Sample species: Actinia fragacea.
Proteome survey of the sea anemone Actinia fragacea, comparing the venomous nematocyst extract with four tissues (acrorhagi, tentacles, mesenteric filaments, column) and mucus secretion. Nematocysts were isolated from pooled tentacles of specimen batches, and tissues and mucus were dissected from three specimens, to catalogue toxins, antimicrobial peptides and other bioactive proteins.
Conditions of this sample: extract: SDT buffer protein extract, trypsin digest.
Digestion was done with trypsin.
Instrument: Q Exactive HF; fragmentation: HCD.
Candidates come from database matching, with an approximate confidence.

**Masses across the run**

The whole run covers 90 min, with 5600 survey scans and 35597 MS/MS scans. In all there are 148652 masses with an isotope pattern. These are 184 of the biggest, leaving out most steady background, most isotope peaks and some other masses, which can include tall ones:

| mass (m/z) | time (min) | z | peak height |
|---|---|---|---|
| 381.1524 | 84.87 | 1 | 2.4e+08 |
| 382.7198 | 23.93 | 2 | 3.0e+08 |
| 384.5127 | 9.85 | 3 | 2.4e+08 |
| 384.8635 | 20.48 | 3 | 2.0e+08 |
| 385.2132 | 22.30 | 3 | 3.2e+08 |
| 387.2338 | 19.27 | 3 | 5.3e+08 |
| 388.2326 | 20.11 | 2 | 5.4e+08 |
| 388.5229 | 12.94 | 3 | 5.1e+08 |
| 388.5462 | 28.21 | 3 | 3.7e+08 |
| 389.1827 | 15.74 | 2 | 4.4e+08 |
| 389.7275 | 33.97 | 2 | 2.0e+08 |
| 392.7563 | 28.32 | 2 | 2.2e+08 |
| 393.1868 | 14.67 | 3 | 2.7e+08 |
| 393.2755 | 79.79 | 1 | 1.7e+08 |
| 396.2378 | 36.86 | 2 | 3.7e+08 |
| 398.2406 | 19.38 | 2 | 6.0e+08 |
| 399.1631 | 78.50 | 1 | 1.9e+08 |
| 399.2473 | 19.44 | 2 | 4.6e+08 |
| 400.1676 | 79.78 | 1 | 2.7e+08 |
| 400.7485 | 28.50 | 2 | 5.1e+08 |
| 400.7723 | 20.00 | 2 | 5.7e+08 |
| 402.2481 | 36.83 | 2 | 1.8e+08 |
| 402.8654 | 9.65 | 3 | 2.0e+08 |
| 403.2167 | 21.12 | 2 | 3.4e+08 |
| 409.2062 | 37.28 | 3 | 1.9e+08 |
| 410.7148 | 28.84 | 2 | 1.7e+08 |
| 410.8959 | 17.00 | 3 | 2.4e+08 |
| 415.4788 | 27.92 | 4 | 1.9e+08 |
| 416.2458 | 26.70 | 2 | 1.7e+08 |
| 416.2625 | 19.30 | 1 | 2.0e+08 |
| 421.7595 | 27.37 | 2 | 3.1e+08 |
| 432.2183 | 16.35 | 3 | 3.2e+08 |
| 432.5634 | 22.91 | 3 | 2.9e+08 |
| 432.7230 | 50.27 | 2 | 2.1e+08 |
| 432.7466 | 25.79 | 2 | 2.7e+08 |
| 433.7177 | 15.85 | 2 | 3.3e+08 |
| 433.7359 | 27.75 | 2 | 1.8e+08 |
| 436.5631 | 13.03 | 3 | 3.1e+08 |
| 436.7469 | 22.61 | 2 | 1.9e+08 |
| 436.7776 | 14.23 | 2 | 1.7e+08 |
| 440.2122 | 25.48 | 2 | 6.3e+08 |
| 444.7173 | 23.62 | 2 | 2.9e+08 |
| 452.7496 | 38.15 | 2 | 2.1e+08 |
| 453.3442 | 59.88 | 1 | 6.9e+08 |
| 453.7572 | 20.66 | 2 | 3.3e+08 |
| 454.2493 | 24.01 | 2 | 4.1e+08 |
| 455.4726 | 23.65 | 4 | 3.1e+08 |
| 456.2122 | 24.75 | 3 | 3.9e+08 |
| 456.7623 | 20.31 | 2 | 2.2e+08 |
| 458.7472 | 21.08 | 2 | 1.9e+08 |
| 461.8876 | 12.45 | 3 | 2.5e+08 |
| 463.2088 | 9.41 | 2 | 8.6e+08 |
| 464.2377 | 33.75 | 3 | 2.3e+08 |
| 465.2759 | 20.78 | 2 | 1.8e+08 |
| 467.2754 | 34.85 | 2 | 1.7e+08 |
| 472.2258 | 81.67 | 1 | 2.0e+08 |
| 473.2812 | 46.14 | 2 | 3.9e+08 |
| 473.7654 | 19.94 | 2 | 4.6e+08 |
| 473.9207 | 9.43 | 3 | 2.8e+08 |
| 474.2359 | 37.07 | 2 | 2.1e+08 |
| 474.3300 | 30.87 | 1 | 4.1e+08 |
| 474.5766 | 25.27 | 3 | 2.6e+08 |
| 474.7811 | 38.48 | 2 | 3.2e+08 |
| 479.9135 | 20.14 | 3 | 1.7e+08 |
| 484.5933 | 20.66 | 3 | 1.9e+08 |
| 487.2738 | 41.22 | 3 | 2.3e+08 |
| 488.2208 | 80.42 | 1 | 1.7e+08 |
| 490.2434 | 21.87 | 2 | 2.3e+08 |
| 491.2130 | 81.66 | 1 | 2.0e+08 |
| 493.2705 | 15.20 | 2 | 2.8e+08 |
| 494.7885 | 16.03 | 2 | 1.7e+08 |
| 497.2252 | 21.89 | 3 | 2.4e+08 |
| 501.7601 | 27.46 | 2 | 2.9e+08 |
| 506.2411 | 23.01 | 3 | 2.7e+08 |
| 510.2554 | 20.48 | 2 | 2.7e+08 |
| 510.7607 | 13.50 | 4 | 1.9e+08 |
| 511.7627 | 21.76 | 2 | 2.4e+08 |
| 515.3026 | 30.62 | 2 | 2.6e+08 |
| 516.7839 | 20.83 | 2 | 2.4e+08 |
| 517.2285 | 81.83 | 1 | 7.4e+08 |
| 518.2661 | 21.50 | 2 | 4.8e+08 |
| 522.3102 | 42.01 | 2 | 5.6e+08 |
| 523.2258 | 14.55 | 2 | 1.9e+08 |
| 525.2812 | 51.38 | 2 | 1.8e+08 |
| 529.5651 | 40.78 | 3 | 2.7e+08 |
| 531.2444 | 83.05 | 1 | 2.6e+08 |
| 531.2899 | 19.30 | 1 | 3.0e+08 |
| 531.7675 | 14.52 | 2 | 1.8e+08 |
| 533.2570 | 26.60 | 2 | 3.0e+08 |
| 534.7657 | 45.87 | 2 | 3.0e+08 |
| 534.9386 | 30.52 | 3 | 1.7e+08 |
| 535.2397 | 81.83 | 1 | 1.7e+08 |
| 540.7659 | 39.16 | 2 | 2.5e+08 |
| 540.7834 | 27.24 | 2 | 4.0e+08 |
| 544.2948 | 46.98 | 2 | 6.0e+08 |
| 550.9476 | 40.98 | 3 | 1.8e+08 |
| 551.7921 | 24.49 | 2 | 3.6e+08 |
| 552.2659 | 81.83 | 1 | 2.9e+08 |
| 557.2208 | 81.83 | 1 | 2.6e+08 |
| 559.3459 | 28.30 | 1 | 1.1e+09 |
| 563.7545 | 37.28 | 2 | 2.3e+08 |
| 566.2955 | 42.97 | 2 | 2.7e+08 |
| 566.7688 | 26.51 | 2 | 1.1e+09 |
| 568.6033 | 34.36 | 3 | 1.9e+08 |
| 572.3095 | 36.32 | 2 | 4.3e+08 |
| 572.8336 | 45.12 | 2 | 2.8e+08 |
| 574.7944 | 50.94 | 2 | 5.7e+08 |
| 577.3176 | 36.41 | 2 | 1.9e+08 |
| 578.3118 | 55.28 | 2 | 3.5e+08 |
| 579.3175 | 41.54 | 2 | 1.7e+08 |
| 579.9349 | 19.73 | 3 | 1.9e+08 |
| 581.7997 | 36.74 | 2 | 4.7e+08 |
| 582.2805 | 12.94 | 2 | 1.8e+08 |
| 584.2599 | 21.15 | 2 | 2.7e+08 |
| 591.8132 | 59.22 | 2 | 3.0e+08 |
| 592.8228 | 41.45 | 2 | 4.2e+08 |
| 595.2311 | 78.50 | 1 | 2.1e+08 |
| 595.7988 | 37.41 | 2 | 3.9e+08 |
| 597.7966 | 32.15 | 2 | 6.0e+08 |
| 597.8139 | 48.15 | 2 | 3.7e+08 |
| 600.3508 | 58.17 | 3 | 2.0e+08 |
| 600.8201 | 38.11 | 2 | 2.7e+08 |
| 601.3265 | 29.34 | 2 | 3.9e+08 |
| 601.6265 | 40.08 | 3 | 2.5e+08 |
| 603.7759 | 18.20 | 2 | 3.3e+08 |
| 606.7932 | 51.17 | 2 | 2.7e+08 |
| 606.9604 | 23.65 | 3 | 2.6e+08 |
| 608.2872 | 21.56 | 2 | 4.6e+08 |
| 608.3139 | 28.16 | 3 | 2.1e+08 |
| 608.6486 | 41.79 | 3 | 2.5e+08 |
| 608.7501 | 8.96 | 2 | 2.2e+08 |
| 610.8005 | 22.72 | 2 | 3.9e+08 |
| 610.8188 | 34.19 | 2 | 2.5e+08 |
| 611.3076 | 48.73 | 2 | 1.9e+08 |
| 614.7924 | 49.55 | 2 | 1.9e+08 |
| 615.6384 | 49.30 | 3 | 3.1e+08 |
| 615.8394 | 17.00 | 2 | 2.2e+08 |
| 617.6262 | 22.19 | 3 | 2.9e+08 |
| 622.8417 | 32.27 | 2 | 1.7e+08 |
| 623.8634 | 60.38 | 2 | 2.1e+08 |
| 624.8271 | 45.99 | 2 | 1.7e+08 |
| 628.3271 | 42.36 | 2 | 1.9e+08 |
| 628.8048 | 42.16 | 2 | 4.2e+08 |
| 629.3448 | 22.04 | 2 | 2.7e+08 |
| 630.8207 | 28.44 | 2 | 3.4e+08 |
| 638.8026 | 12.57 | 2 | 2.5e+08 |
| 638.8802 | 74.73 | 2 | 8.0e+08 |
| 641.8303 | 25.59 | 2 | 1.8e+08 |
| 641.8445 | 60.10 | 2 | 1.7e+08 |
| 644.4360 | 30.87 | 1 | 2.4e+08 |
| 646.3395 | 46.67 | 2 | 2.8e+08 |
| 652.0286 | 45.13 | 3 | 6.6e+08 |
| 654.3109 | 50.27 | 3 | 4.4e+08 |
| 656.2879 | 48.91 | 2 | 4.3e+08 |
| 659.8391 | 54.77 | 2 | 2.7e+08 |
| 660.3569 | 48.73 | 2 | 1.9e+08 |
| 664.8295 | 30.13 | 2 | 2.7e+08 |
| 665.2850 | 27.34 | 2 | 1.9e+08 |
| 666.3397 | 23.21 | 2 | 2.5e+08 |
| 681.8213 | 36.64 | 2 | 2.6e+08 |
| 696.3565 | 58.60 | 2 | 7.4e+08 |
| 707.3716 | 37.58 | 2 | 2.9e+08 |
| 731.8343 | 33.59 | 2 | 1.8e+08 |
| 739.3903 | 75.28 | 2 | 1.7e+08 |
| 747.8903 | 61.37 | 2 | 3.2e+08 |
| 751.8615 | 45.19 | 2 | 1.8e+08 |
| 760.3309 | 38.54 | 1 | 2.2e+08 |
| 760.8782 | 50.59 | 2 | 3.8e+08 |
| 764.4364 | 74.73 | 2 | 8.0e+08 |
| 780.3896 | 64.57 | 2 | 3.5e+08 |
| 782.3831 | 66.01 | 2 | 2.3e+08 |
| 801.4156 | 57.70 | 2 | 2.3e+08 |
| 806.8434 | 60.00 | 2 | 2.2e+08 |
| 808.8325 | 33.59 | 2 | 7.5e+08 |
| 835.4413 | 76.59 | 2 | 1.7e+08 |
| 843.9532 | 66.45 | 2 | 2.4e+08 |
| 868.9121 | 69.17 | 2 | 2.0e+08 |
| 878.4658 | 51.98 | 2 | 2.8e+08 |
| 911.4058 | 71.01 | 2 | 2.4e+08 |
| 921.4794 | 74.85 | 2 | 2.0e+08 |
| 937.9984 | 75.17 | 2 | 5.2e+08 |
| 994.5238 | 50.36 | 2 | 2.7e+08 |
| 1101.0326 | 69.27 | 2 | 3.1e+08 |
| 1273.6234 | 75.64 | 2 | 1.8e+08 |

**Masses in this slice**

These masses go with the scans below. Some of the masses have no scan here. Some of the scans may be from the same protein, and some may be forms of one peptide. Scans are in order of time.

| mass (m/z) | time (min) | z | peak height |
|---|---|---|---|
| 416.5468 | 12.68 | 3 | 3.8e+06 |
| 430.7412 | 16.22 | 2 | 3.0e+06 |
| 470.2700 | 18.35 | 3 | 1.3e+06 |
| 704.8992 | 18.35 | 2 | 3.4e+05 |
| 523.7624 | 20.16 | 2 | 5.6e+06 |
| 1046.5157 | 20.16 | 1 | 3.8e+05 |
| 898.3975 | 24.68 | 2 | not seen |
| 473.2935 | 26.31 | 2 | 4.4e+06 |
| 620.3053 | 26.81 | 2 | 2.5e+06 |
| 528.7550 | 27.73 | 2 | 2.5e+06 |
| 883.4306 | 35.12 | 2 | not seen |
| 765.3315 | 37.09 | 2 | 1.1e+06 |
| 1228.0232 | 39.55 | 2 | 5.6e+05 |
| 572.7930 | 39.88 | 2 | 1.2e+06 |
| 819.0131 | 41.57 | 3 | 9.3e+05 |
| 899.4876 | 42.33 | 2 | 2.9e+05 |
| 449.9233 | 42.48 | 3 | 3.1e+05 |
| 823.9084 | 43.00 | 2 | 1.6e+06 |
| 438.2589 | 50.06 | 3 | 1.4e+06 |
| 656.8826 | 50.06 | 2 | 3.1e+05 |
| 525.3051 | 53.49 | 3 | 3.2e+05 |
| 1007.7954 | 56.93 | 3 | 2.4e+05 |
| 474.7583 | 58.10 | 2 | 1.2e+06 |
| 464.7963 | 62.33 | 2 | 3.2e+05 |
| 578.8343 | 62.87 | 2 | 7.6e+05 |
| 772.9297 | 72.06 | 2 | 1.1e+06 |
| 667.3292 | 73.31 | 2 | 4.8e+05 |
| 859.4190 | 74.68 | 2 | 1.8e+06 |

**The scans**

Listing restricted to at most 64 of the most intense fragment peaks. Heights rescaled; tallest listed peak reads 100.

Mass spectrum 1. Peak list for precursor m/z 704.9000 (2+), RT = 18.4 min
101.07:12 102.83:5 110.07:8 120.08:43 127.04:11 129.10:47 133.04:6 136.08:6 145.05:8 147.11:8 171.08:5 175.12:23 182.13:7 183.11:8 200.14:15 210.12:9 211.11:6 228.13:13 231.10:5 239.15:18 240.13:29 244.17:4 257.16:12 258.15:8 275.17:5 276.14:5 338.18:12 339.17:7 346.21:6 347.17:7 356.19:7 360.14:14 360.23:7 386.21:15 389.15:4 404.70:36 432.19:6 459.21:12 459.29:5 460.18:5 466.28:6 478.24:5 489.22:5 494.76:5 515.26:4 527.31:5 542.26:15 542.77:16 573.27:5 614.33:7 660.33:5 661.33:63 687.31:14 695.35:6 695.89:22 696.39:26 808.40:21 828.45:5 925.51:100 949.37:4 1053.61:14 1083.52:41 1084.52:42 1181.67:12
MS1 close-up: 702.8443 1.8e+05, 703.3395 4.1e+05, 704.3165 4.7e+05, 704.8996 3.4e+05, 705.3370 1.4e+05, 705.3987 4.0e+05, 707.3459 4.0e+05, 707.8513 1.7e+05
Plausible peptides:
1. QVQKPTIVEPNR, 99%
Assignments: a1 at 101.07 | y1 at 175.12 | a2 at 200.14 | b2-H2O at 210.12 | b2-NH3 at 211.11 | b2 at 228.13 | b3-H2O at 338.18 | b3-NH3 at 339.17 | b3 at 356.19 | y3 at 386.21 | b4-H2O at 466.28 | y4 at 515.26 | y9(2+) at 527.31 | y5 at 614.33 | prec-H2O(2+) at 695.89 | prec-NH3(2+) at 696.39 | y7 at 828.45 | y8 at 925.51 | y9 at 1053.61 | y10 at 1181.67

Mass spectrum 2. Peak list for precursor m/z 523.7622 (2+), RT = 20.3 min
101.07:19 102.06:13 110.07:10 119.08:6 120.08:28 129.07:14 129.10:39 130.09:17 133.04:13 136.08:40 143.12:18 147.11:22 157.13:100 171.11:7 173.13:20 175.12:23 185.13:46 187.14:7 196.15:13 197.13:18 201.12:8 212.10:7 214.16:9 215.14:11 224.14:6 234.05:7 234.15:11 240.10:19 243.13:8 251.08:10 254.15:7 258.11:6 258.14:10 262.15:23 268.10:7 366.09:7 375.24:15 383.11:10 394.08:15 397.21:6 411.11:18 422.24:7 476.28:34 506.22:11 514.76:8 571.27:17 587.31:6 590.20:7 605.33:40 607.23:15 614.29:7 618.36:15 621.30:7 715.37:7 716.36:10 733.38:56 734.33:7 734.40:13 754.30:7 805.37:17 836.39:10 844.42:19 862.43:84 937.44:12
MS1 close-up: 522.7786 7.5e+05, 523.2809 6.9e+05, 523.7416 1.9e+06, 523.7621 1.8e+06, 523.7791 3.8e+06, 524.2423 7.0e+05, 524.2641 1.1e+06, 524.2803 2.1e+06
Plausible peptides:
1. QLAYSSYSK, 99%
Assignments: a1 at 101.07 | y1-H2O at 129.10 | y1-NH3 at 130.09 | immonium Y at 136.08 | y1 at 147.11 | a2 at 214.16 | b2-H2O at 224.14 | y2 at 234.15 | y3 at 397.21 | prec-H2O(2+) at 514.76 | y5 at 571.27 | y6 at 734.33 | y7 at 805.37

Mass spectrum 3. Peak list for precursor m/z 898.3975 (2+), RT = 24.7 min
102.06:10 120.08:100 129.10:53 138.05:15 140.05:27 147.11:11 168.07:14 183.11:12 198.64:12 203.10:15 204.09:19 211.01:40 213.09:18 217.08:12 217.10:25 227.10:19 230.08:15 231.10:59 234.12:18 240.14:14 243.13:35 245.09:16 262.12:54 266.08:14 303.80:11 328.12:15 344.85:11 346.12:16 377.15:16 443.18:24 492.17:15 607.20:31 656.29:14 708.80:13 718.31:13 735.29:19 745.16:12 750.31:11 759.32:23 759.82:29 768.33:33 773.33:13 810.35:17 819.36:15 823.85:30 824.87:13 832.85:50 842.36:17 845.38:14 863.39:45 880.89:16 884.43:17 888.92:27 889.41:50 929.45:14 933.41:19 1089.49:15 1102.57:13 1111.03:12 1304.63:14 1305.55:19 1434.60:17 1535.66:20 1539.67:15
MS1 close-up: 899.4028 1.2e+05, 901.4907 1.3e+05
Plausible peptides:
1. FNDDDKKPETDETEI, 99%
Assignments: immonium E at 102.06 | immonium F at 120.08 | ET-CO internal at 203.10 | ET-H2O internal at 213.09 | TD internal at 217.08 | PE internal at 227.10 | ND internal at 230.08 | ET internal at 231.10 | a2 at 234.12 | y2-H2O at 243.13 | b2-NH3 at 245.09 | b2 at 262.12 | ETD-H2O internal at 328.12 | ETD internal at 346.12 | b3 at 377.15 | PETD internal at 443.18 | b4 at 492.17 | b5 at 607.20 | b12-H2O(2+) at 708.80 | b6 at 735.29 | b13-H2O(2+) at 759.32 | b13-NH3(2+) at 759.82 | b13(2+) at 768.33 | b14-H2O(2+) at 823.85 | y14(2+) at 824.87 | b14(2+) at 832.85 | b7-H2O at 845.38 | b7 at 863.39 | y8 at 933.41 | b9 at 1089.49 | y11 at 1304.63 | b11 at 1305.55 | b12 at 1434.60 | b13 at 1535.66

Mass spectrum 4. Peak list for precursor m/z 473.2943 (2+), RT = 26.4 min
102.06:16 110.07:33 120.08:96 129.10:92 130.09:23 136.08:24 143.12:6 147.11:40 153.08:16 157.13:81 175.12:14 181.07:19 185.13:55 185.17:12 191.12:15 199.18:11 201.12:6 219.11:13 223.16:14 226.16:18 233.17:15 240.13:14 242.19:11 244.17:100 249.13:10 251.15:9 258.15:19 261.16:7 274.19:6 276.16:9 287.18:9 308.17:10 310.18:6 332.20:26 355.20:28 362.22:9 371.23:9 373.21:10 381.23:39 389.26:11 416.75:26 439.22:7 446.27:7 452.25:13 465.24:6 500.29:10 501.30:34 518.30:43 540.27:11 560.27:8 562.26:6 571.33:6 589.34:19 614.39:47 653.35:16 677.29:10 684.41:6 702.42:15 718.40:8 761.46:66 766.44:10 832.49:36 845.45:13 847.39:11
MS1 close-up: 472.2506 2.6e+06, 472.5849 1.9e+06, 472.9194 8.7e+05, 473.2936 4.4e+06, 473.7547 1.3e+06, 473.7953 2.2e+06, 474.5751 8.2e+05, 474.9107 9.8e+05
Plausible peptides:
1. LAFLKEPK, 99%
Assignments: immonium E at 102.06 | immonium F at 120.08 | y1-H2O at 129.10 | y1-NH3 at 130.09 | y1 at 147.11 | a2 at 157.13 | b2 at 185.13 | AF-CO internal at 191.12 | AF internal at 219.11 | y2-H2O at 226.16 | FL-CO internal at 233.17 | KE-H2O internal at 240.13 | LK internal at 242.19 | y2 at 244.17 | KE internal at 258.15 | FL internal at 261.16 | b3 at 332.20 | y3-H2O at 355.20 | LKE internal at 371.23 | y3 at 373.21 | y6(2+) at 381.23 | FLK internal at 389.26 | y7(2+) at 416.75 | y4 at 501.30 | FLKE internal at 518.30 | y5 at 614.39 | b6-H2O at 684.41 | b6 at 702.42 | y6 at 761.46 | y7 at 832.49

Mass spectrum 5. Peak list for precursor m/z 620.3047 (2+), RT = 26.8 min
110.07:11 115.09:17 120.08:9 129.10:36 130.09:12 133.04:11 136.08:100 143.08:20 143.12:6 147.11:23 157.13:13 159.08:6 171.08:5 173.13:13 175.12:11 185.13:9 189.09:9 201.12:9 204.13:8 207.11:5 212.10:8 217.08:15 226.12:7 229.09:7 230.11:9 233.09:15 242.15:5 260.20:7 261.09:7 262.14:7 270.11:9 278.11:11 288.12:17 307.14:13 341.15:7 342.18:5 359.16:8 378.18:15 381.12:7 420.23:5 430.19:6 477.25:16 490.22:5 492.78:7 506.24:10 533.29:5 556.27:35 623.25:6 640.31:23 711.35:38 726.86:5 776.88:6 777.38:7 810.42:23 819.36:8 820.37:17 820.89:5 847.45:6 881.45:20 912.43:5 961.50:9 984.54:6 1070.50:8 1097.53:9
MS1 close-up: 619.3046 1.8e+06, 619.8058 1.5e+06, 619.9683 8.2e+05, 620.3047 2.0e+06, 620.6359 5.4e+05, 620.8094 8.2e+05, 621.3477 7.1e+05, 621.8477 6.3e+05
Plausible peptides:
1. AASEAVAYGC[Carbamidomethyl]IK, 99%
Assignments: a2 at 115.09 | y1-H2O at 129.10 | y1-NH3 at 130.09 | immonium C(cam) at 133.04 | immonium Y at 136.08 | b2 at 143.08 | y1 at 147.11 | AS internal at 159.08 | SE-CO internal at 189.09 | b3-H2O at 212.10 | SE internal at 217.08 | b3 at 230.11 | AVA internal at 242.15 | y2 at 260.20 | ASE-H2O internal at 270.11 | ASE internal at 288.12 | b4-H2O at 341.15 | b4 at 359.16 | YGC[Carbamidomethyl] internal at 381.12 | y3 at 420.23 | b5 at 430.19 | y4 at 477.25 | y5 at 640.31 | y6 at 711.35 | y7 at 810.42 | y8 at 881.45 | y10 at 1097.53

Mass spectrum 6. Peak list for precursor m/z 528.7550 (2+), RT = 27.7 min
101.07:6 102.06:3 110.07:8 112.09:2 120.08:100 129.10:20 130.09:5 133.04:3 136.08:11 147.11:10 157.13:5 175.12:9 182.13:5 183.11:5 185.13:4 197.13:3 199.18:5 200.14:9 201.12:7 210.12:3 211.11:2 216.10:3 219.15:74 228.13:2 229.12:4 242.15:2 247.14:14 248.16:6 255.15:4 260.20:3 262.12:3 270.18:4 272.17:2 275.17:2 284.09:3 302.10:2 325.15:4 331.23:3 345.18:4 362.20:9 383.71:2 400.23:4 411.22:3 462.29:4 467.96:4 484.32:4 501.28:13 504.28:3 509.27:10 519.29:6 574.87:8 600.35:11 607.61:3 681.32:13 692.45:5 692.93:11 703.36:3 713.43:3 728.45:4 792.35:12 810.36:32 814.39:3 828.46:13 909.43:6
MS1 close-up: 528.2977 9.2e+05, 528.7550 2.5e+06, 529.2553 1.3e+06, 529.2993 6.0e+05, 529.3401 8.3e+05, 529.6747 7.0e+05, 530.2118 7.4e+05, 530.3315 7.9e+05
Plausible peptides:
1. FVEGDFNTK, 99%
Assignments: immonium E at 102.06 | immonium F at 120.08 | y1-H2O at 129.10 | y1-NH3 at 130.09 | y1 at 147.11 | VE-CO internal at 201.12 | VE-H2O internal at 211.11 | NT internal at 216.10 | a2 at 219.15 | VE internal at 229.12 | b2 at 247.14 | y2 at 248.16 | FN internal at 262.12 | EGD-H2O internal at 284.09 | EGD internal at 302.10 | y3-NH3 at 345.18 | y3 at 362.20 | y4 at 509.27 | y6 at 681.32 | y7-H2O at 792.35 | y7 at 810.36 | y8 at 909.43
Likely also present: QVDIVTGAPR, 2+, precursor 528.30. Ions: y1 at 175.12 | b2 at 228.13 | y2 at 272.17 | y4 at 400.23 | y5 at 501.28 | y6 at 600.35 | y7 at 713.43 | y8 at 828.46

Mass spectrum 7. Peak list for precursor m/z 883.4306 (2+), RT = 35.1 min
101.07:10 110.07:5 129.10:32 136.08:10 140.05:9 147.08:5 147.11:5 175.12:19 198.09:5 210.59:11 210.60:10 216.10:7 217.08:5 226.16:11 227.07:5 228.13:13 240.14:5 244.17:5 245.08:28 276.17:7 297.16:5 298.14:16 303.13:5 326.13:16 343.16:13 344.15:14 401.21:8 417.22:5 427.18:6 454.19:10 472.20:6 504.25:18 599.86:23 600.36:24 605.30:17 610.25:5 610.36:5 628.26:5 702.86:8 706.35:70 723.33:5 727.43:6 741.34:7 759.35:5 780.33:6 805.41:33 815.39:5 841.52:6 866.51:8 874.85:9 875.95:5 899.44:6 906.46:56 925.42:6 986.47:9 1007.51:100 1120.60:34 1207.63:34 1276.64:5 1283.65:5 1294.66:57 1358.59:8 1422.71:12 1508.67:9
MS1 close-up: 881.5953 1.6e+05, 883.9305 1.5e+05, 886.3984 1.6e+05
Plausible peptides:
1. EDVQSSLTTVTTSNQR, 99%
Assignments: immonium Q at 101.07 | y1 at 175.12 | QS-H2O internal at 198.09 | QS internal at 216.10 | a2 at 217.08 | b2-H2O at 227.07 | VQ internal at 228.13 | b2 at 245.08 | QSS internal at 303.13 | b3-H2O at 326.13 | DVQ internal at 343.16 | b3 at 344.15 | y3 at 417.22 | b4-H2O at 454.19 | b4 at 472.20 | y4 at 504.25 | y5 at 605.30 | b6-H2O at 628.26 | y13-H2O(2+) at 702.86 | y6 at 706.35 | b7-H2O at 741.34 | b7 at 759.35 | y7 at 805.41 | y8 at 906.46 | y9 at 1007.51 | y10 at 1120.60 | y11 at 1207.63 | y12-H2O at 1276.64 | y12 at 1294.66 | y13 at 1422.71

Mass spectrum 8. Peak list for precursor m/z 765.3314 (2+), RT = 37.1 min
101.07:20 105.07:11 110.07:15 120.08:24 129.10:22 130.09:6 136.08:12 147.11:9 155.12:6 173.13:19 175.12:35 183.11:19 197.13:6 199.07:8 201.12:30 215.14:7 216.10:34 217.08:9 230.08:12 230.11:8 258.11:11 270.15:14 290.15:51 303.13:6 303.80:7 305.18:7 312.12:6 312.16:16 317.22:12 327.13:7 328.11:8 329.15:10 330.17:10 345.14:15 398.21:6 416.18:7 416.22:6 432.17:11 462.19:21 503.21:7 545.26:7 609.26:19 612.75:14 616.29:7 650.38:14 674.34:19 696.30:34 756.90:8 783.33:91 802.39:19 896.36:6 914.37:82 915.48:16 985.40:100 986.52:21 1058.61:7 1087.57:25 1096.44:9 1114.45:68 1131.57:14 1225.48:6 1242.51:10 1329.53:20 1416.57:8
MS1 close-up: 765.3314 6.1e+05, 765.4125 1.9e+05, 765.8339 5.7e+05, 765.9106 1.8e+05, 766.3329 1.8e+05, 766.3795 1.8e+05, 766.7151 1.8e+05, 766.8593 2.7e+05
Plausible peptides:
1. LSSQEAMSSFGDDR, 99%
Assignments: immonium Q at 101.07 | immonium F at 120.08 | a2 at 173.13 | y1 at 175.12 | b2-H2O at 183.11 | b2 at 201.12 | SQ internal at 216.10 | QE-CO internal at 230.11 | QE internal at 258.11 | b3-H2O at 270.15 | y2 at 290.15 | SSQ internal at 303.13 | SQE-H2O internal at 327.13 | QEA internal at 329.15 | SQE internal at 345.14 | b4-H2O at 398.21 | SQEA internal at 416.18 | b4 at 416.22 | SSQE internal at 432.17 | y4 at 462.19 | b5 at 545.26 | y5 at 609.26 | y11-H2O(2+) at 612.75 | b6 at 616.29 | y6 at 696.30 | y7 at 783.33 | y8-H2O at 896.36 | y8 at 914.37 | y9 at 985.40 | y10-H2O at 1096.44 | y10 at 1114.45 | y11-NH3 at 1225.48 | y11 at 1242.51 | y12 at 1329.53 | y13 at 1416.57

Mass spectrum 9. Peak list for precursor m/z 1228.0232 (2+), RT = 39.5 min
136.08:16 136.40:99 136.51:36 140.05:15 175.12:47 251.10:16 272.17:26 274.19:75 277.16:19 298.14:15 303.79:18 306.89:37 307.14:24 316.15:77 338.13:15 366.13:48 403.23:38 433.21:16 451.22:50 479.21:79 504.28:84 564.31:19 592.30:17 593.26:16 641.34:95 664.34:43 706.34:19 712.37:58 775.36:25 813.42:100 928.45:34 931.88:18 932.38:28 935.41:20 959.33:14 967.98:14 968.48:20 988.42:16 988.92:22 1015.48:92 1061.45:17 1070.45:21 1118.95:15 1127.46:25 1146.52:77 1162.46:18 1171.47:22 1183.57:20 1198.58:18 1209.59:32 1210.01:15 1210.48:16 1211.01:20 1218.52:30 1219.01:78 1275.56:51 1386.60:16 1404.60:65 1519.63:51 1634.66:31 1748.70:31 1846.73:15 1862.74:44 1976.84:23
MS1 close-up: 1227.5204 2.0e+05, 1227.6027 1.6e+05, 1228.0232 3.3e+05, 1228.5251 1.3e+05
Plausible peptides: not identified

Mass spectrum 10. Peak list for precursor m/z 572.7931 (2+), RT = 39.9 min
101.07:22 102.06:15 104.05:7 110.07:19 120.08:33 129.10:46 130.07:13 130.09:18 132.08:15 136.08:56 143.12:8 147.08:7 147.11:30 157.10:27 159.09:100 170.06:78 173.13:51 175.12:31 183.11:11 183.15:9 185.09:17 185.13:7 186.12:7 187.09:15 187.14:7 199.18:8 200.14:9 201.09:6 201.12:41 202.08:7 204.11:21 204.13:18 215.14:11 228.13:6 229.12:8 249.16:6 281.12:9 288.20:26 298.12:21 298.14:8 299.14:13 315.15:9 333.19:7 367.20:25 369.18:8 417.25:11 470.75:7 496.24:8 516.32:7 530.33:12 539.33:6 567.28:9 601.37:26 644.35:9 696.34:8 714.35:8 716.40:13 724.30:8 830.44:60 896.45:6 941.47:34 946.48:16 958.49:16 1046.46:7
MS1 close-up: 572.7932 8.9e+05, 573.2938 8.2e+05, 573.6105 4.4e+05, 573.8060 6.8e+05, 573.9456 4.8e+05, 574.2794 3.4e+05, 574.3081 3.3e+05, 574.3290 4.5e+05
Plausible peptides:
1. WQNDALEIR, 99%
Assignments: immonium Q at 101.07 | immonium E at 102.06 | immonium W at 159.09 | y1 at 175.12 | y2 at 288.20 | b2-NH3 at 298.12 | b2 at 315.15 | y3 at 417.25 | y8-H2O(2+) at 470.75 | y4 at 530.33 | y5 at 601.37 | y6 at 716.40 | y7 at 830.44 | y8-NH3 at 941.47 | y8 at 958.49

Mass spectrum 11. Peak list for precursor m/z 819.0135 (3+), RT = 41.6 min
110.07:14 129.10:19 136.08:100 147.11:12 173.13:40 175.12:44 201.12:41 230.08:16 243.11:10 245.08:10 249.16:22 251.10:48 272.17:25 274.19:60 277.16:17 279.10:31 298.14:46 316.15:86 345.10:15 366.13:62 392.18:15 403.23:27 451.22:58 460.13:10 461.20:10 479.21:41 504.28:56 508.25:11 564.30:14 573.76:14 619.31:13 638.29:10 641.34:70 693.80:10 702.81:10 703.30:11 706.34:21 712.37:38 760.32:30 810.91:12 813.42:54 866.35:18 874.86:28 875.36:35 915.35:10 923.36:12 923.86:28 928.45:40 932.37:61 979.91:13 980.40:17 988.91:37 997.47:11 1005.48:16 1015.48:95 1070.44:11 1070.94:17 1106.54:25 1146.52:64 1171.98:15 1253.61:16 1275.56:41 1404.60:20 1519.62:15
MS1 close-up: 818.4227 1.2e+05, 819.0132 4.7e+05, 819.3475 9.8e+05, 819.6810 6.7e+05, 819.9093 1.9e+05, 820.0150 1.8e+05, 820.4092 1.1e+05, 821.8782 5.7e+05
Plausible peptides: unassigned

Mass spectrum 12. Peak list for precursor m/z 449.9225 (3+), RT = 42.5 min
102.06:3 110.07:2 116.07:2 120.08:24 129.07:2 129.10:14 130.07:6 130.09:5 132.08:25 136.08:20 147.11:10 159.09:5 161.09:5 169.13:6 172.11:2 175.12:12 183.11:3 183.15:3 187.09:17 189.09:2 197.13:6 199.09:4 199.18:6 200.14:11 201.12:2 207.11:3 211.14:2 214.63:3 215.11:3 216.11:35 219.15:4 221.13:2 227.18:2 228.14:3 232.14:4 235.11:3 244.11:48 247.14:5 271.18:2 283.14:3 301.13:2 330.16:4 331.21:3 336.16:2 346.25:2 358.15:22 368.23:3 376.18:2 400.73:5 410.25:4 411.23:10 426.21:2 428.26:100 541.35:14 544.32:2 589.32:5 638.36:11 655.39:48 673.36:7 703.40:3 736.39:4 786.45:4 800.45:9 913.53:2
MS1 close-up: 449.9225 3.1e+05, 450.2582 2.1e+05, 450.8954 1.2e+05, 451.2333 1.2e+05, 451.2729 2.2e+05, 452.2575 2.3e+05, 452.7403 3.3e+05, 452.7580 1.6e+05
Plausible peptides:
1. TSFVLPLEDAKK, 90%
Assignments: immonium E at 102.06 | immonium F at 120.08 | y1-H2O at 129.10 | y1-NH3 at 130.09 | y1 at 147.11 | a2 at 161.09 | b2 at 189.09 | b3 at 336.16 | y3 at 346.25 | y7(2+) at 400.73 | y6 at 703.40 | y7 at 800.45 | y8 at 913.53

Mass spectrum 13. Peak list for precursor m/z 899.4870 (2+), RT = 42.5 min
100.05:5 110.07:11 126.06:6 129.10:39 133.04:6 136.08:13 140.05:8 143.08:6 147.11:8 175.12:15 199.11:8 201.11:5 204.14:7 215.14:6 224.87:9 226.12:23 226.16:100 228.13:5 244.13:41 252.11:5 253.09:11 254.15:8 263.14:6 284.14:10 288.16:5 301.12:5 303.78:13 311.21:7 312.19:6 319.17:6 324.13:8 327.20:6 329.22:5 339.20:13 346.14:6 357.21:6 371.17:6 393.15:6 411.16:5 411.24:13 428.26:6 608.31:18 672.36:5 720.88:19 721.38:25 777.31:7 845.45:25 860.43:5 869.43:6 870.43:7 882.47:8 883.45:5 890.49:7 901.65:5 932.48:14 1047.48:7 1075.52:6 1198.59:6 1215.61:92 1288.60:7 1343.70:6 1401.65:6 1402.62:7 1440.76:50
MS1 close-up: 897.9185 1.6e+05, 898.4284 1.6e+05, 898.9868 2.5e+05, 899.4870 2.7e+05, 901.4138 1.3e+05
Plausible peptides:
1. AATLPKPWSPSALSTNR at M+1, 99%
Assignments: b2 at 143.08 | y1 at 175.12 | TL internal at 215.14 | b3-H2O at 226.12 | PK internal at 226.16 | b3 at 244.13 | PW internal at 284.14 | TLP internal at 312.19 | a4 at 329.22 | b4-H2O at 339.20 | b4 at 357.21 | PWS internal at 371.17 | y11(2+) at 608.31 | y12(2+) at 672.36 | y13(2+) at 720.88 | y13(2+)+i at 721.38 | y8 at 845.45 | y9 at 932.48 | y11-NH3 at 1198.59 | y11 at 1215.61 | y12 at 1343.70 | y13 at 1440.76

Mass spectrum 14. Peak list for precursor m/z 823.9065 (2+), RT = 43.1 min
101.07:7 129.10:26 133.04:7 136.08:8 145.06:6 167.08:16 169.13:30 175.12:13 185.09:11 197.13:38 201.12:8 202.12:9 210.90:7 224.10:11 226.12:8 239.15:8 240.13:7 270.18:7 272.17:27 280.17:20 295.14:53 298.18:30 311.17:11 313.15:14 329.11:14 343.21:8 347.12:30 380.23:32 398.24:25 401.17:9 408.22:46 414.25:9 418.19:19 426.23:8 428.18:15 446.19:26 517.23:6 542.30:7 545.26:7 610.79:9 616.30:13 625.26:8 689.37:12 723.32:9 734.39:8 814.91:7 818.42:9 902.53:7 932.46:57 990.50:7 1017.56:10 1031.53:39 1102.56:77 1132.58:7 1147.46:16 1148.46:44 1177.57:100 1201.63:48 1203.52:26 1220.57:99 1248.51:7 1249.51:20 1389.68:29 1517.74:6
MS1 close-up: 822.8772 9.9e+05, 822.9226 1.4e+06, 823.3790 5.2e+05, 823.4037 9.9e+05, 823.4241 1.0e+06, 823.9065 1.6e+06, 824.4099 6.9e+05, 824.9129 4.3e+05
Plausible peptides:
1. SGSDVVAVNEFQAAPR, 90%
Assignments: immonium Q at 101.07 | b2 at 145.06 | y1 at 175.12 | AAP internal at 240.13 | VVA internal at 270.18 | y2 at 272.17 | b4-H2O at 329.11 | y3 at 343.21 | b4 at 347.12 | y4 at 414.25 | a5 at 418.19 | b5-H2O at 428.18 | b5 at 446.19 | y5 at 542.30 | b6 at 545.26 | b7 at 616.30 | y6 at 689.37 | prec-H2O(2+) at 814.91 | y7 at 818.42 | y8 at 932.46 | y9 at 1031.53 | y10 at 1102.56 | y11 at 1201.63

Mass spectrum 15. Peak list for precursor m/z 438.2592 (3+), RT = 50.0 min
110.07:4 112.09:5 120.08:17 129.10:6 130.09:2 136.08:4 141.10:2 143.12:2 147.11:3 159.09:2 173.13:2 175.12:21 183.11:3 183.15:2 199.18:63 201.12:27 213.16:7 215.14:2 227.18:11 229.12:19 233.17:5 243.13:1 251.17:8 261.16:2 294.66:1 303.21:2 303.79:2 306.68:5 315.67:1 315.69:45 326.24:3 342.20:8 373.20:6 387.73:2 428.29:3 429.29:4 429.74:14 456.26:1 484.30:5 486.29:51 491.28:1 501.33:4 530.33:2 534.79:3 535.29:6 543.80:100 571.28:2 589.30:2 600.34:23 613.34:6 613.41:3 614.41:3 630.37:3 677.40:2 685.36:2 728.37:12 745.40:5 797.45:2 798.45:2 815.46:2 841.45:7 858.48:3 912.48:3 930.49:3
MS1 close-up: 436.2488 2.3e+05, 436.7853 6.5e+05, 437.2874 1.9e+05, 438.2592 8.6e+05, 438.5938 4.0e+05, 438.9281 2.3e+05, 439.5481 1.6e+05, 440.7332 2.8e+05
Plausible peptides:
1. LIDLLDEGIRR, 99%
Assignments: immonium R-NH3 at 112.09 | y1 at 175.12 | a2 at 199.18 | ID-CO internal at 201.12 | b2 at 227.18 | ID internal at 229.12 | y4(2+) at 251.17 | y5-H2O(2+) at 306.68 | y5(2+) at 315.69 | b3 at 342.20 | y6(2+) at 373.20 | y7(2+) at 429.74 | EGIR internal at 456.26 | y4-NH3 at 484.30 | y8(2+) at 486.29 | y4 at 501.33 | y9-H2O(2+) at 534.79 | y9-NH3(2+) at 535.29 | y9(2+) at 543.80 | y10(2+) at 600.34 | y5-NH3 at 613.34 | y5 at 630.37 | y6-NH3 at 728.37 | y6 at 745.40 | y7-NH3 at 841.45 | y7 at 858.48

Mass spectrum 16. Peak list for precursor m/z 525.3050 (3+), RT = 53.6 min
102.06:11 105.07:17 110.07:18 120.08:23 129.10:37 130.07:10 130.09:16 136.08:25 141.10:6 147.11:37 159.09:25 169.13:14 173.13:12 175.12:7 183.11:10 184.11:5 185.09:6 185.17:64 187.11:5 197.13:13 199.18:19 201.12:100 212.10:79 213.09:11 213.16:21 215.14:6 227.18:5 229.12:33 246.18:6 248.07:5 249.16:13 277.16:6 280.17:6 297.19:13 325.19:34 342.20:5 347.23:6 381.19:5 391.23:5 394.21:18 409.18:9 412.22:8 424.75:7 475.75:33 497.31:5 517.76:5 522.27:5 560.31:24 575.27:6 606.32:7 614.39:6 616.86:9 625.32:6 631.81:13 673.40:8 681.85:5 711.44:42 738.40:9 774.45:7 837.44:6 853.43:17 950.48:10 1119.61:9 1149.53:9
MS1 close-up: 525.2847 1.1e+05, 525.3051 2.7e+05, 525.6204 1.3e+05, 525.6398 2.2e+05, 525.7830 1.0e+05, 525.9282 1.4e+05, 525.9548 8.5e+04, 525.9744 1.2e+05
Plausible peptides:
1. DILIN[Deamidated]GVHPPAVTVK, 95%
Assignments: immonium H at 110.07 | y1-H2O at 129.10 | y1-NH3 at 130.09 | y1 at 147.11 | a2 at 201.12 | y4-NH3(2+) at 215.14 | b2 at 229.12 | y2 at 246.18 | b3 at 342.20 | y3 at 347.23 | N[Deamidated]GVH internal at 409.18 | y8(2+) at 424.75 | y11(2+) at 560.31 | y6 at 614.39 | y12(2+) at 616.86 | y13(2+) at 673.40 | y7 at 711.44 | y11 at 1119.61

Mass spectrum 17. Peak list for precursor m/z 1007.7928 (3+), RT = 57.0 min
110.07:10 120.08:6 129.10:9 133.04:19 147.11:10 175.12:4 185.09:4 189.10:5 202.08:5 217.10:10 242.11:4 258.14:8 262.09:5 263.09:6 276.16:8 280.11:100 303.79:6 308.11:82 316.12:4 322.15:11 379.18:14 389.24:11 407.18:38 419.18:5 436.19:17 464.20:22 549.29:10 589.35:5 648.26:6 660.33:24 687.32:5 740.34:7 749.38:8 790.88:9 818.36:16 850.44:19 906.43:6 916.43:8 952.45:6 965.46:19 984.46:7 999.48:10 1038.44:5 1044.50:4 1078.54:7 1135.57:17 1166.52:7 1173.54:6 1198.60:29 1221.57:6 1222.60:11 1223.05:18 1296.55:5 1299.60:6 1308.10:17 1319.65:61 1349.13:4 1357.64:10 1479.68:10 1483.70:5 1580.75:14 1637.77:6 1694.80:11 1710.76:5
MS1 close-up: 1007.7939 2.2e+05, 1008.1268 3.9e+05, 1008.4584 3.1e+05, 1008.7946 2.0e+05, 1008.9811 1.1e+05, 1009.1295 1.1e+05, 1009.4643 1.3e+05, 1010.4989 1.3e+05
Plausible peptides:
1. C[Carbamidomethyl]FVGINSNYKEETC[Carbamidomethyl]PSGLDTC[Carbamidomethyl]SLLEK, 99%
Assignments: immonium F at 120.08 | y1-H2O at 129.10 | a1 at 133.04 | y1 at 147.11 | PS internal at 185.09 | NS internal at 202.08 | PSG internal at 242.11 | y2-H2O at 258.14 | TC[Carbamidomethyl] internal at 262.09 | y2 at 276.16 | a2 at 280.11 | b2 at 308.11 | NSN internal at 316.12 | a3 at 379.18 | y3 at 389.24 | b3 at 407.18 | b4 at 464.20 | y5 at 589.35 | y12(2+) at 660.33 | y13(2+) at 740.34 | y6 at 749.38 | y7 at 850.44 | y8 at 965.46 | b9-NH3 at 1038.44 | y9 at 1078.54 | y10 at 1135.57 | b10-NH3 at 1166.52 | y11 at 1222.60 | y21(2+) at 1223.05 | y23-NH3(2+) at 1299.60 | y23(2+) at 1308.10 | y12 at 1319.65 | y24-NH3(2+) at 1349.13 | y24(2+) at 1357.64 | y13 at 1479.68

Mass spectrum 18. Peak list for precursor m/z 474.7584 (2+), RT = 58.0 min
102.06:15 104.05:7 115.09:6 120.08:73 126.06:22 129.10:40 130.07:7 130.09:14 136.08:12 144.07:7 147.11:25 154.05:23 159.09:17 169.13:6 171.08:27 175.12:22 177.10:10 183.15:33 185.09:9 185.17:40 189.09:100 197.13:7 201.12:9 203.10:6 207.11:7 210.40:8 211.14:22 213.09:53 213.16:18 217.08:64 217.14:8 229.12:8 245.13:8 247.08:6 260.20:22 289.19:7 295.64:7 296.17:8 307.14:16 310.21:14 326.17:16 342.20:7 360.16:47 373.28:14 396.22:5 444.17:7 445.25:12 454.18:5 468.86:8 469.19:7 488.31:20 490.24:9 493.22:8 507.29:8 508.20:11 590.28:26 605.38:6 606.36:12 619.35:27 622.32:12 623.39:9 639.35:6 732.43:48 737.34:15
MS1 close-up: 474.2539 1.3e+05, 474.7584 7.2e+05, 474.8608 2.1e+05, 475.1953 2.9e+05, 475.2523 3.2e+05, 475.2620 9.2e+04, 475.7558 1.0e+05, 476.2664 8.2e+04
Plausible peptides:
1. SELMDLLK, 99%
Assignments: immonium E at 102.06 | immonium M at 104.05 | y1-H2O at 129.10 | y1-NH3 at 130.09 | y1 at 147.11 | a2 at 189.09 | b2 at 217.08 | y2 at 260.20 | DLL internal at 342.20 | LMD internal at 360.16 | y3 at 373.28 | y4 at 488.31 | y5 at 619.35 | y6 at 732.43

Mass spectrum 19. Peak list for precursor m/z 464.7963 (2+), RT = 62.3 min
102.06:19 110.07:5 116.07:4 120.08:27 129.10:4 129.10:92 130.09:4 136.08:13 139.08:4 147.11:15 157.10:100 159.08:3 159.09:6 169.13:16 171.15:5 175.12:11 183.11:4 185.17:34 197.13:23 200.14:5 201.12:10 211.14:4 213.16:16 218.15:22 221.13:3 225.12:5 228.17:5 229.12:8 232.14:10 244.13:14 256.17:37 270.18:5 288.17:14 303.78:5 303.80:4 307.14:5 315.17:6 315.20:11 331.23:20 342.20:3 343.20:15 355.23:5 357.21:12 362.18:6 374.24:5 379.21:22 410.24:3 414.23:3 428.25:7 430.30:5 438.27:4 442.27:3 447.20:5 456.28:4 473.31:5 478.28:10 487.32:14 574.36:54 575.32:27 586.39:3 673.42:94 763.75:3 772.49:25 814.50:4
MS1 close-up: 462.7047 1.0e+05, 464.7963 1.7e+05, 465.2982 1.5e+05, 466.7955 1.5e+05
Plausible peptides:
1. [Carbamyl]-LVVSGVIAK, 90%
Assignments: a1 at 129.10 | y1-NH3 at 130.09 | y1 at 147.11 | b1 at 157.10 | VI-CO internal at 185.17 | y2-H2O at 200.14 | y2-NH3 at 201.12 | VI internal at 213.16 | y2 at 218.15 | a2 at 228.17 | VSG internal at 244.13 | b2 at 256.17 | GVI internal at 270.18 | y3 at 331.23 | VVSG internal at 343.20 | b3 at 355.23 | SGVI internal at 357.21 | y4 at 430.30 | b4 at 442.27 | prec-NH3(2+) at 456.28 | y5 at 487.32 | y6 at 574.36 | y7 at 673.42 | y8 at 772.49

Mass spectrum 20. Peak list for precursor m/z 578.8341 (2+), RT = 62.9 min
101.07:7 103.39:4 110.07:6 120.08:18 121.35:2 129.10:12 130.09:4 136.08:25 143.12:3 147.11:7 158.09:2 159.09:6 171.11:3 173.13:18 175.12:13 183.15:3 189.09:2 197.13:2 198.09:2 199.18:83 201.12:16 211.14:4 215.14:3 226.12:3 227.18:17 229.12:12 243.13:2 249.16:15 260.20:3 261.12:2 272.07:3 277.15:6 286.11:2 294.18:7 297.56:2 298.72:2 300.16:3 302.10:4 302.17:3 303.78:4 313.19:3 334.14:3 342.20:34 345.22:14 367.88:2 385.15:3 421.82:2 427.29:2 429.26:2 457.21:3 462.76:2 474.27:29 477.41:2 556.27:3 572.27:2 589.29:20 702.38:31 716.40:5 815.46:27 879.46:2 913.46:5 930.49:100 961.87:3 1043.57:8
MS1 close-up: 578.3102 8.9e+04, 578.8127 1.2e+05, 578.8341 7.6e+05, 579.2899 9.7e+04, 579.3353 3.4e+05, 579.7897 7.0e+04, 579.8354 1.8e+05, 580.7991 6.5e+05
Relative to scan 15, the neutral mass is about 156.10 Da lighter. Recurring here: that scan's b2, b3 and y1. Shifted by that mass: that scan's y4 to 345.22 (y3 here), y5 to 474.27 (y4 here), y6 to 589.29 (y5 here), y7 to 702.38 (y6 here).
Plausible peptides:
1. LIDLLDEGIR, 99%
Assignments: GI-CO internal at 143.12 | y1-NH3 at 158.09 | GI internal at 171.11 | y1 at 175.12 | a2 at 199.18 | ID-CO internal at 201.12 | b2 at 227.18 | ID internal at 229.12 | EGI internal at 300.16 | DEG internal at 302.10 | b3 at 342.20 | y3 at 345.22 | y4 at 474.27 | y5-NH3 at 572.27 | y5 at 589.29 | y6 at 702.38 | y7 at 815.46 | y8-NH3 at 913.46 | y8 at 930.49 | y9 at 1043.57

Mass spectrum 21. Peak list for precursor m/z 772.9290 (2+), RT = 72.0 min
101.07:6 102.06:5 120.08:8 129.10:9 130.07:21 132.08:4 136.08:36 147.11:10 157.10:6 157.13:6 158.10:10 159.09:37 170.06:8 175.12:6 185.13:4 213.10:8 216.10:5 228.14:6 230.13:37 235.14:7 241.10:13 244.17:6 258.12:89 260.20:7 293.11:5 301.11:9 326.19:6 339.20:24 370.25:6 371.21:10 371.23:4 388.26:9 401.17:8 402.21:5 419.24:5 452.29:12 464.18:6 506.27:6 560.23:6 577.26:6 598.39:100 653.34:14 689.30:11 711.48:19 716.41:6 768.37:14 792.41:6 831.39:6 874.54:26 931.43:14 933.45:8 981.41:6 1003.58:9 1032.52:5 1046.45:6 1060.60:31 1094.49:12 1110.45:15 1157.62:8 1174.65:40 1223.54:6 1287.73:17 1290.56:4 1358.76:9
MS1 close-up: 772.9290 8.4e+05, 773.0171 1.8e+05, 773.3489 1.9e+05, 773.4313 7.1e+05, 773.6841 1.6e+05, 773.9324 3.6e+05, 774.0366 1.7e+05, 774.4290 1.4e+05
Plausible peptides:
1. WAINGEYLPLQLK, 99%
Assignments: immonium Q at 101.07 | immonium E at 102.06 | y1-H2O at 129.10 | immonium Y at 136.08 | y1 at 147.11 | AI-CO internal at 157.13 | immonium W at 159.09 | AI internal at 185.13 | IN internal at 228.14 | a2 at 230.13 | b2 at 258.12 | y2 at 260.20 | EY internal at 293.11 | NGE internal at 301.11 | PLQ internal at 339.20 | y3-H2O at 370.25 | b3 at 371.21 | y3-NH3 at 371.23 | y3 at 388.26 | LPLQ internal at 452.29 | NGEY internal at 464.18 | y5 at 598.39 | y6 at 711.48 | y7 at 874.54 | y8 at 1003.58 | y9 at 1060.60 | y10 at 1174.65 | y11 at 1287.73 | y12 at 1358.76
Likely also present: RADQAM[Oxidation]YEELYYDFSPFR, 3+, precursor 773.02. Ions: y1 at 175.12 | y3 at 419.24 | y4 at 506.27 | y5 at 653.34 | b6 at 689.30 | y6 at 768.37 | y7 at 931.43 | b8 at 981.41 | y8 at 1094.49 | b9 at 1110.45 | b10 at 1223.54

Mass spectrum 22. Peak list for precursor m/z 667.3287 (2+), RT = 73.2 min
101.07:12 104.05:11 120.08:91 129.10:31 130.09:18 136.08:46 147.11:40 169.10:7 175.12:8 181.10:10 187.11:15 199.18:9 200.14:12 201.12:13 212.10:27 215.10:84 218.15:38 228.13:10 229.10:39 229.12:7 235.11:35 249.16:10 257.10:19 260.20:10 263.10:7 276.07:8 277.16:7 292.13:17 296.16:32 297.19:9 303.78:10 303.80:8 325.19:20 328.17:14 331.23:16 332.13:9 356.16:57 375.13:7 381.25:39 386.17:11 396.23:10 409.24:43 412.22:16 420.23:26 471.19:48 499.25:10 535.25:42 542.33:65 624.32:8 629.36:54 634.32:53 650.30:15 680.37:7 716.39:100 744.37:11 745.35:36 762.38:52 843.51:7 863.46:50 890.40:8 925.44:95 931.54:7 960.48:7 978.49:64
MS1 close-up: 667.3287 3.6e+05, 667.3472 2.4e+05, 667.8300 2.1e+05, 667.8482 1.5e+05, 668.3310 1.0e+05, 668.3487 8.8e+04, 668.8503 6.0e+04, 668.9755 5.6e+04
Plausible peptides:
1. C[Pyro-carbamidomethyl]IVDFSSPNIAK, 75%
Assignments: immonium F at 120.08 | y1-H2O at 129.10 | y1-NH3 at 130.09 | y1 at 147.11 | VD-CO internal at 187.11 | y2-H2O at 200.14 | y2-NH3 at 201.12 | PN internal at 212.10 | VD internal at 215.10 | y2 at 218.15 | NI internal at 228.13 | a2 at 229.10 | FS internal at 235.11 | b2 at 257.10 | DF internal at 263.10 | PNI internal at 325.19 | a3 at 328.17 | y3 at 331.23 | b3 at 356.16 | SSPN internal at 386.17 | PNIA internal at 396.23 | SPNI internal at 412.22 | b4 at 471.19 | y5 at 542.33 | y6 at 629.36 | y7 at 716.39 | y8 at 863.46 | y9-H2O at 960.48 | y9 at 978.49

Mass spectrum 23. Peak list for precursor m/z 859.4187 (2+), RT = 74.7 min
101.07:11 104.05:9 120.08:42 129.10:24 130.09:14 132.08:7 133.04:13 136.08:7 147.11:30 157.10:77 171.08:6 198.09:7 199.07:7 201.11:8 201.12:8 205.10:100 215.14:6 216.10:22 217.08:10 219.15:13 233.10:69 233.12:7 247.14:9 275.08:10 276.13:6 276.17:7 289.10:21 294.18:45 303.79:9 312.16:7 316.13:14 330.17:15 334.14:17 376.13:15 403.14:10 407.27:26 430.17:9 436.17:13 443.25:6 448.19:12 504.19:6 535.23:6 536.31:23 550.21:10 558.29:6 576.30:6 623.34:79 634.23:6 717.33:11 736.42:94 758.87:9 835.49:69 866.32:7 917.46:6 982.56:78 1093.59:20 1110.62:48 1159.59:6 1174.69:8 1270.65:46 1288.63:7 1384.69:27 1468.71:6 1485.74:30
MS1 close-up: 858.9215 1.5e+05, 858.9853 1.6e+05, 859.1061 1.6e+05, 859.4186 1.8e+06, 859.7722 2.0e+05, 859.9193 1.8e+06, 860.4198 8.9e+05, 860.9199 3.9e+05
Plausible peptides:
1. TMTNC[Carbamidomethyl]QFVLSELFK, 99%
Assignments: immonium Q at 101.07 | immonium M at 104.05 | immonium F at 120.08 | y1-H2O at 129.10 | y1-NH3 at 130.09 | immonium C(cam) at 133.04 | y1 at 147.11 | TN-H2O internal at 198.09 | SE-H2O internal at 199.07 | LS internal at 201.12 | a2 at 205.10 | TN internal at 216.10 | SE internal at 217.08 | FV-CO internal at 219.15 | b2 at 233.10 | FV internal at 247.14 | NC[Carbamidomethyl] internal at 275.08 | QF internal at 276.13 | y2-H2O at 276.17 | C[Carbamidomethyl]Q internal at 289.10 | y2 at 294.18 | LSE-H2O internal at 312.16 | b3-H2O at 316.13 | LSE internal at 330.17 | b3 at 334.14 | TNC[Carbamidomethyl] internal at 376.13 | NC[Carbamidomethyl]Q internal at 403.14 | y3 at 407.27 | b4-H2O at 430.17 | C[Carbamidomethyl]QF internal at 436.17 | LSEL internal at 443.25 | b4 at 448.19 | TNC[Carbamidomethyl]Q internal at 504.19 | C[Carbamidomethyl]QFV internal at 535.23 | y4 at 536.31 | NC[Carbamidomethyl]QF internal at 550.21 | y5 at 623.34 | y6 at 736.42 | y7 at 835.49 | b7-NH3 at 866.32 | y8 at 982.56 | y9-NH3 at 1093.59 | y9 at 1110.62 | y10 at 1270.65 | y11 at 1384.69 | y12-NH3 at 1468.71 | y12 at 1485.74

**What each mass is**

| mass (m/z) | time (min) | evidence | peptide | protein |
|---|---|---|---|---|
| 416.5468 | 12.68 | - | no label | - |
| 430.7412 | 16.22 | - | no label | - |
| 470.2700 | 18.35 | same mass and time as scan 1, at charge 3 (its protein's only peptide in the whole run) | QVQKPTIVEPNR | Anthrax toxin receptor 1-like (A0A6P8JDL8) (rests on one peptide) |
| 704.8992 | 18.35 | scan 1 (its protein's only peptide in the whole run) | QVQKPTIVEPNR | Anthrax toxin receptor 1-like (A0A6P8JDL8) (rests on one peptide) |
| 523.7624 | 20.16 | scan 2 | QLAYSSYSK | Ankyrin-3-like (A0A6P8H994) |
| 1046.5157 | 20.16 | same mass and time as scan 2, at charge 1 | QLAYSSYSK | Ankyrin-3-like (A0A6P8H994) |
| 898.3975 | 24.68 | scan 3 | FNDDDKKPETDETEI | Ankyrin-3-like (A0A6P8H994) |
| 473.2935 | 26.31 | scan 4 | LAFLKEPK | Ankyrin-3-like (A0A6P8H994) |
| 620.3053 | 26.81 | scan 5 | AASEAVAYGC[Carbamidomethyl]IK | arginine--tRNA ligase (A0A6P8HB84) |
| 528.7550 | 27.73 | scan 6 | FVEGDFNTK | Propionyl-CoA carboxylase alpha chain, mitochondrial (A0A6P8GWY6) |
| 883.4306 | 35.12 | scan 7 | EDVQSSLTTVTTSNQR | F-actin-uncapping protein LRRC16A-like isoform X1 (A0A6P8I388) |
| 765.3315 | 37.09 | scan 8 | LSSQEAMSSFGDDR | Propionyl-CoA carboxylase alpha chain, mitochondrial (A0A6P8GWY6) |
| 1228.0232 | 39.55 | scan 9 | no label | - |
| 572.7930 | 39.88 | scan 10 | WQNDALEIR | CDK5 regulatory subunit-associated protein 3-like (A0A6P8HP18) |
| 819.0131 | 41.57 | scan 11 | no label | - |
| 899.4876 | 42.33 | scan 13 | AATLPKPWSPSALSTNR at M+1 | F-actin-uncapping protein LRRC16A-like isoform X1 (A0A6P8I388) |
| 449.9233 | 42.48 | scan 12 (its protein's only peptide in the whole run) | TSFVLPLEDAKK | S-adenosylmethionine-dependent nucleotide dehydratase RSAD2 (A0A6P8HS46) (rests on one peptide) |
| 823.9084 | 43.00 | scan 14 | SGSDVVAVNEFQAAPR | CDK5 regulatory subunit-associated protein 3-like (A0A6P8HP18) |
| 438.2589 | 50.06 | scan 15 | LIDLLDEGIRR | arginine--tRNA ligase (A0A6P8HB84) |
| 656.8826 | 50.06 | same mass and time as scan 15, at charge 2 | LIDLLDEGIRR | arginine--tRNA ligase (A0A6P8HB84) |
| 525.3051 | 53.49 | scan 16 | DILIN[Deamidated]GVHPPAVTVK | arginine--tRNA ligase (A0A6P8HB84) |
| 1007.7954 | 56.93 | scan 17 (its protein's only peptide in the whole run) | C[Carbamidomethyl]FVGINSNYKEETC[Carbamidomethyl]PSGLDTC[Carbamidomethyl]SLLEK | Uncharacterized protein LOC116307022 (A0A6P8J0N4) (rests on one peptide) |
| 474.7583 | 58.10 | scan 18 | SELMDLLK | CDK5 regulatory subunit-associated protein 3-like (A0A6P8HP18) |
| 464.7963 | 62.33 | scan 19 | [Carbamyl]-LVVSGVIAK | Death-associated protein 1-like (A0A6P8GZT7) |
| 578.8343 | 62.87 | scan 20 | LIDLLDEGIR | arginine--tRNA ligase (A0A6P8HB84) |
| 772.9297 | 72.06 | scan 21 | WAINGEYLPLQLK | von Willebrand factor D and EGF domain-containing protein-like (A0A6P8IRQ8) |
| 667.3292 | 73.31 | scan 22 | C[Pyro-carbamidomethyl]IVDFSSPNIAK (uncertain) | arginine--tRNA ligase (A0A6P8HB84), if the peptide is right |
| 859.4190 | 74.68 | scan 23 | TMTNC[Carbamidomethyl]QFVLSELFK | arginine--tRNA ligase (A0A6P8HB84) |

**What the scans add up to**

- Scans 2, 3 and 4: 3 peptides of Ankyrin-3-like (LOC116290152, A0A6P8H994, Actinia tenebrosa). These scans cover residues 1376-1383, 1495-1503 and 1613-1627 of its 1627 residues.
- Scans 5, 15, 16, 20 and 23: 5 peptides of arginine--tRNA ligase (LOC116289578, A0A6P8HB84, Actinia tenebrosa). These scans cover residues 135-148, 240-254, 525-535 and 556-567 of its 723 residues. Scan 22 may belong here too.
- Scans 6 and 8: 2 peptides of Propionyl-CoA carboxylase alpha chain, mitochondrial (LOC116286391, A0A6P8GWY6, Actinia tenebrosa). These scans cover residues 228-241 and 478-486 of its 718 residues.
- Scans 7 and 13: 2 peptides of F-actin-uncapping protein LRRC16A-like isoform X1 (LOC116297813, A0A6P8I388, Actinia tenebrosa). These scans cover residues 803-818 and 1485-1501 of its 1673 residues.
- Scans 10, 14 and 18: 3 peptides of CDK5 regulatory subunit-associated protein 3-like (LOC116293494, A0A6P8HP18, Actinia tenebrosa). These scans cover residues 37-45, 184-191 and 407-422 of its 542 residues.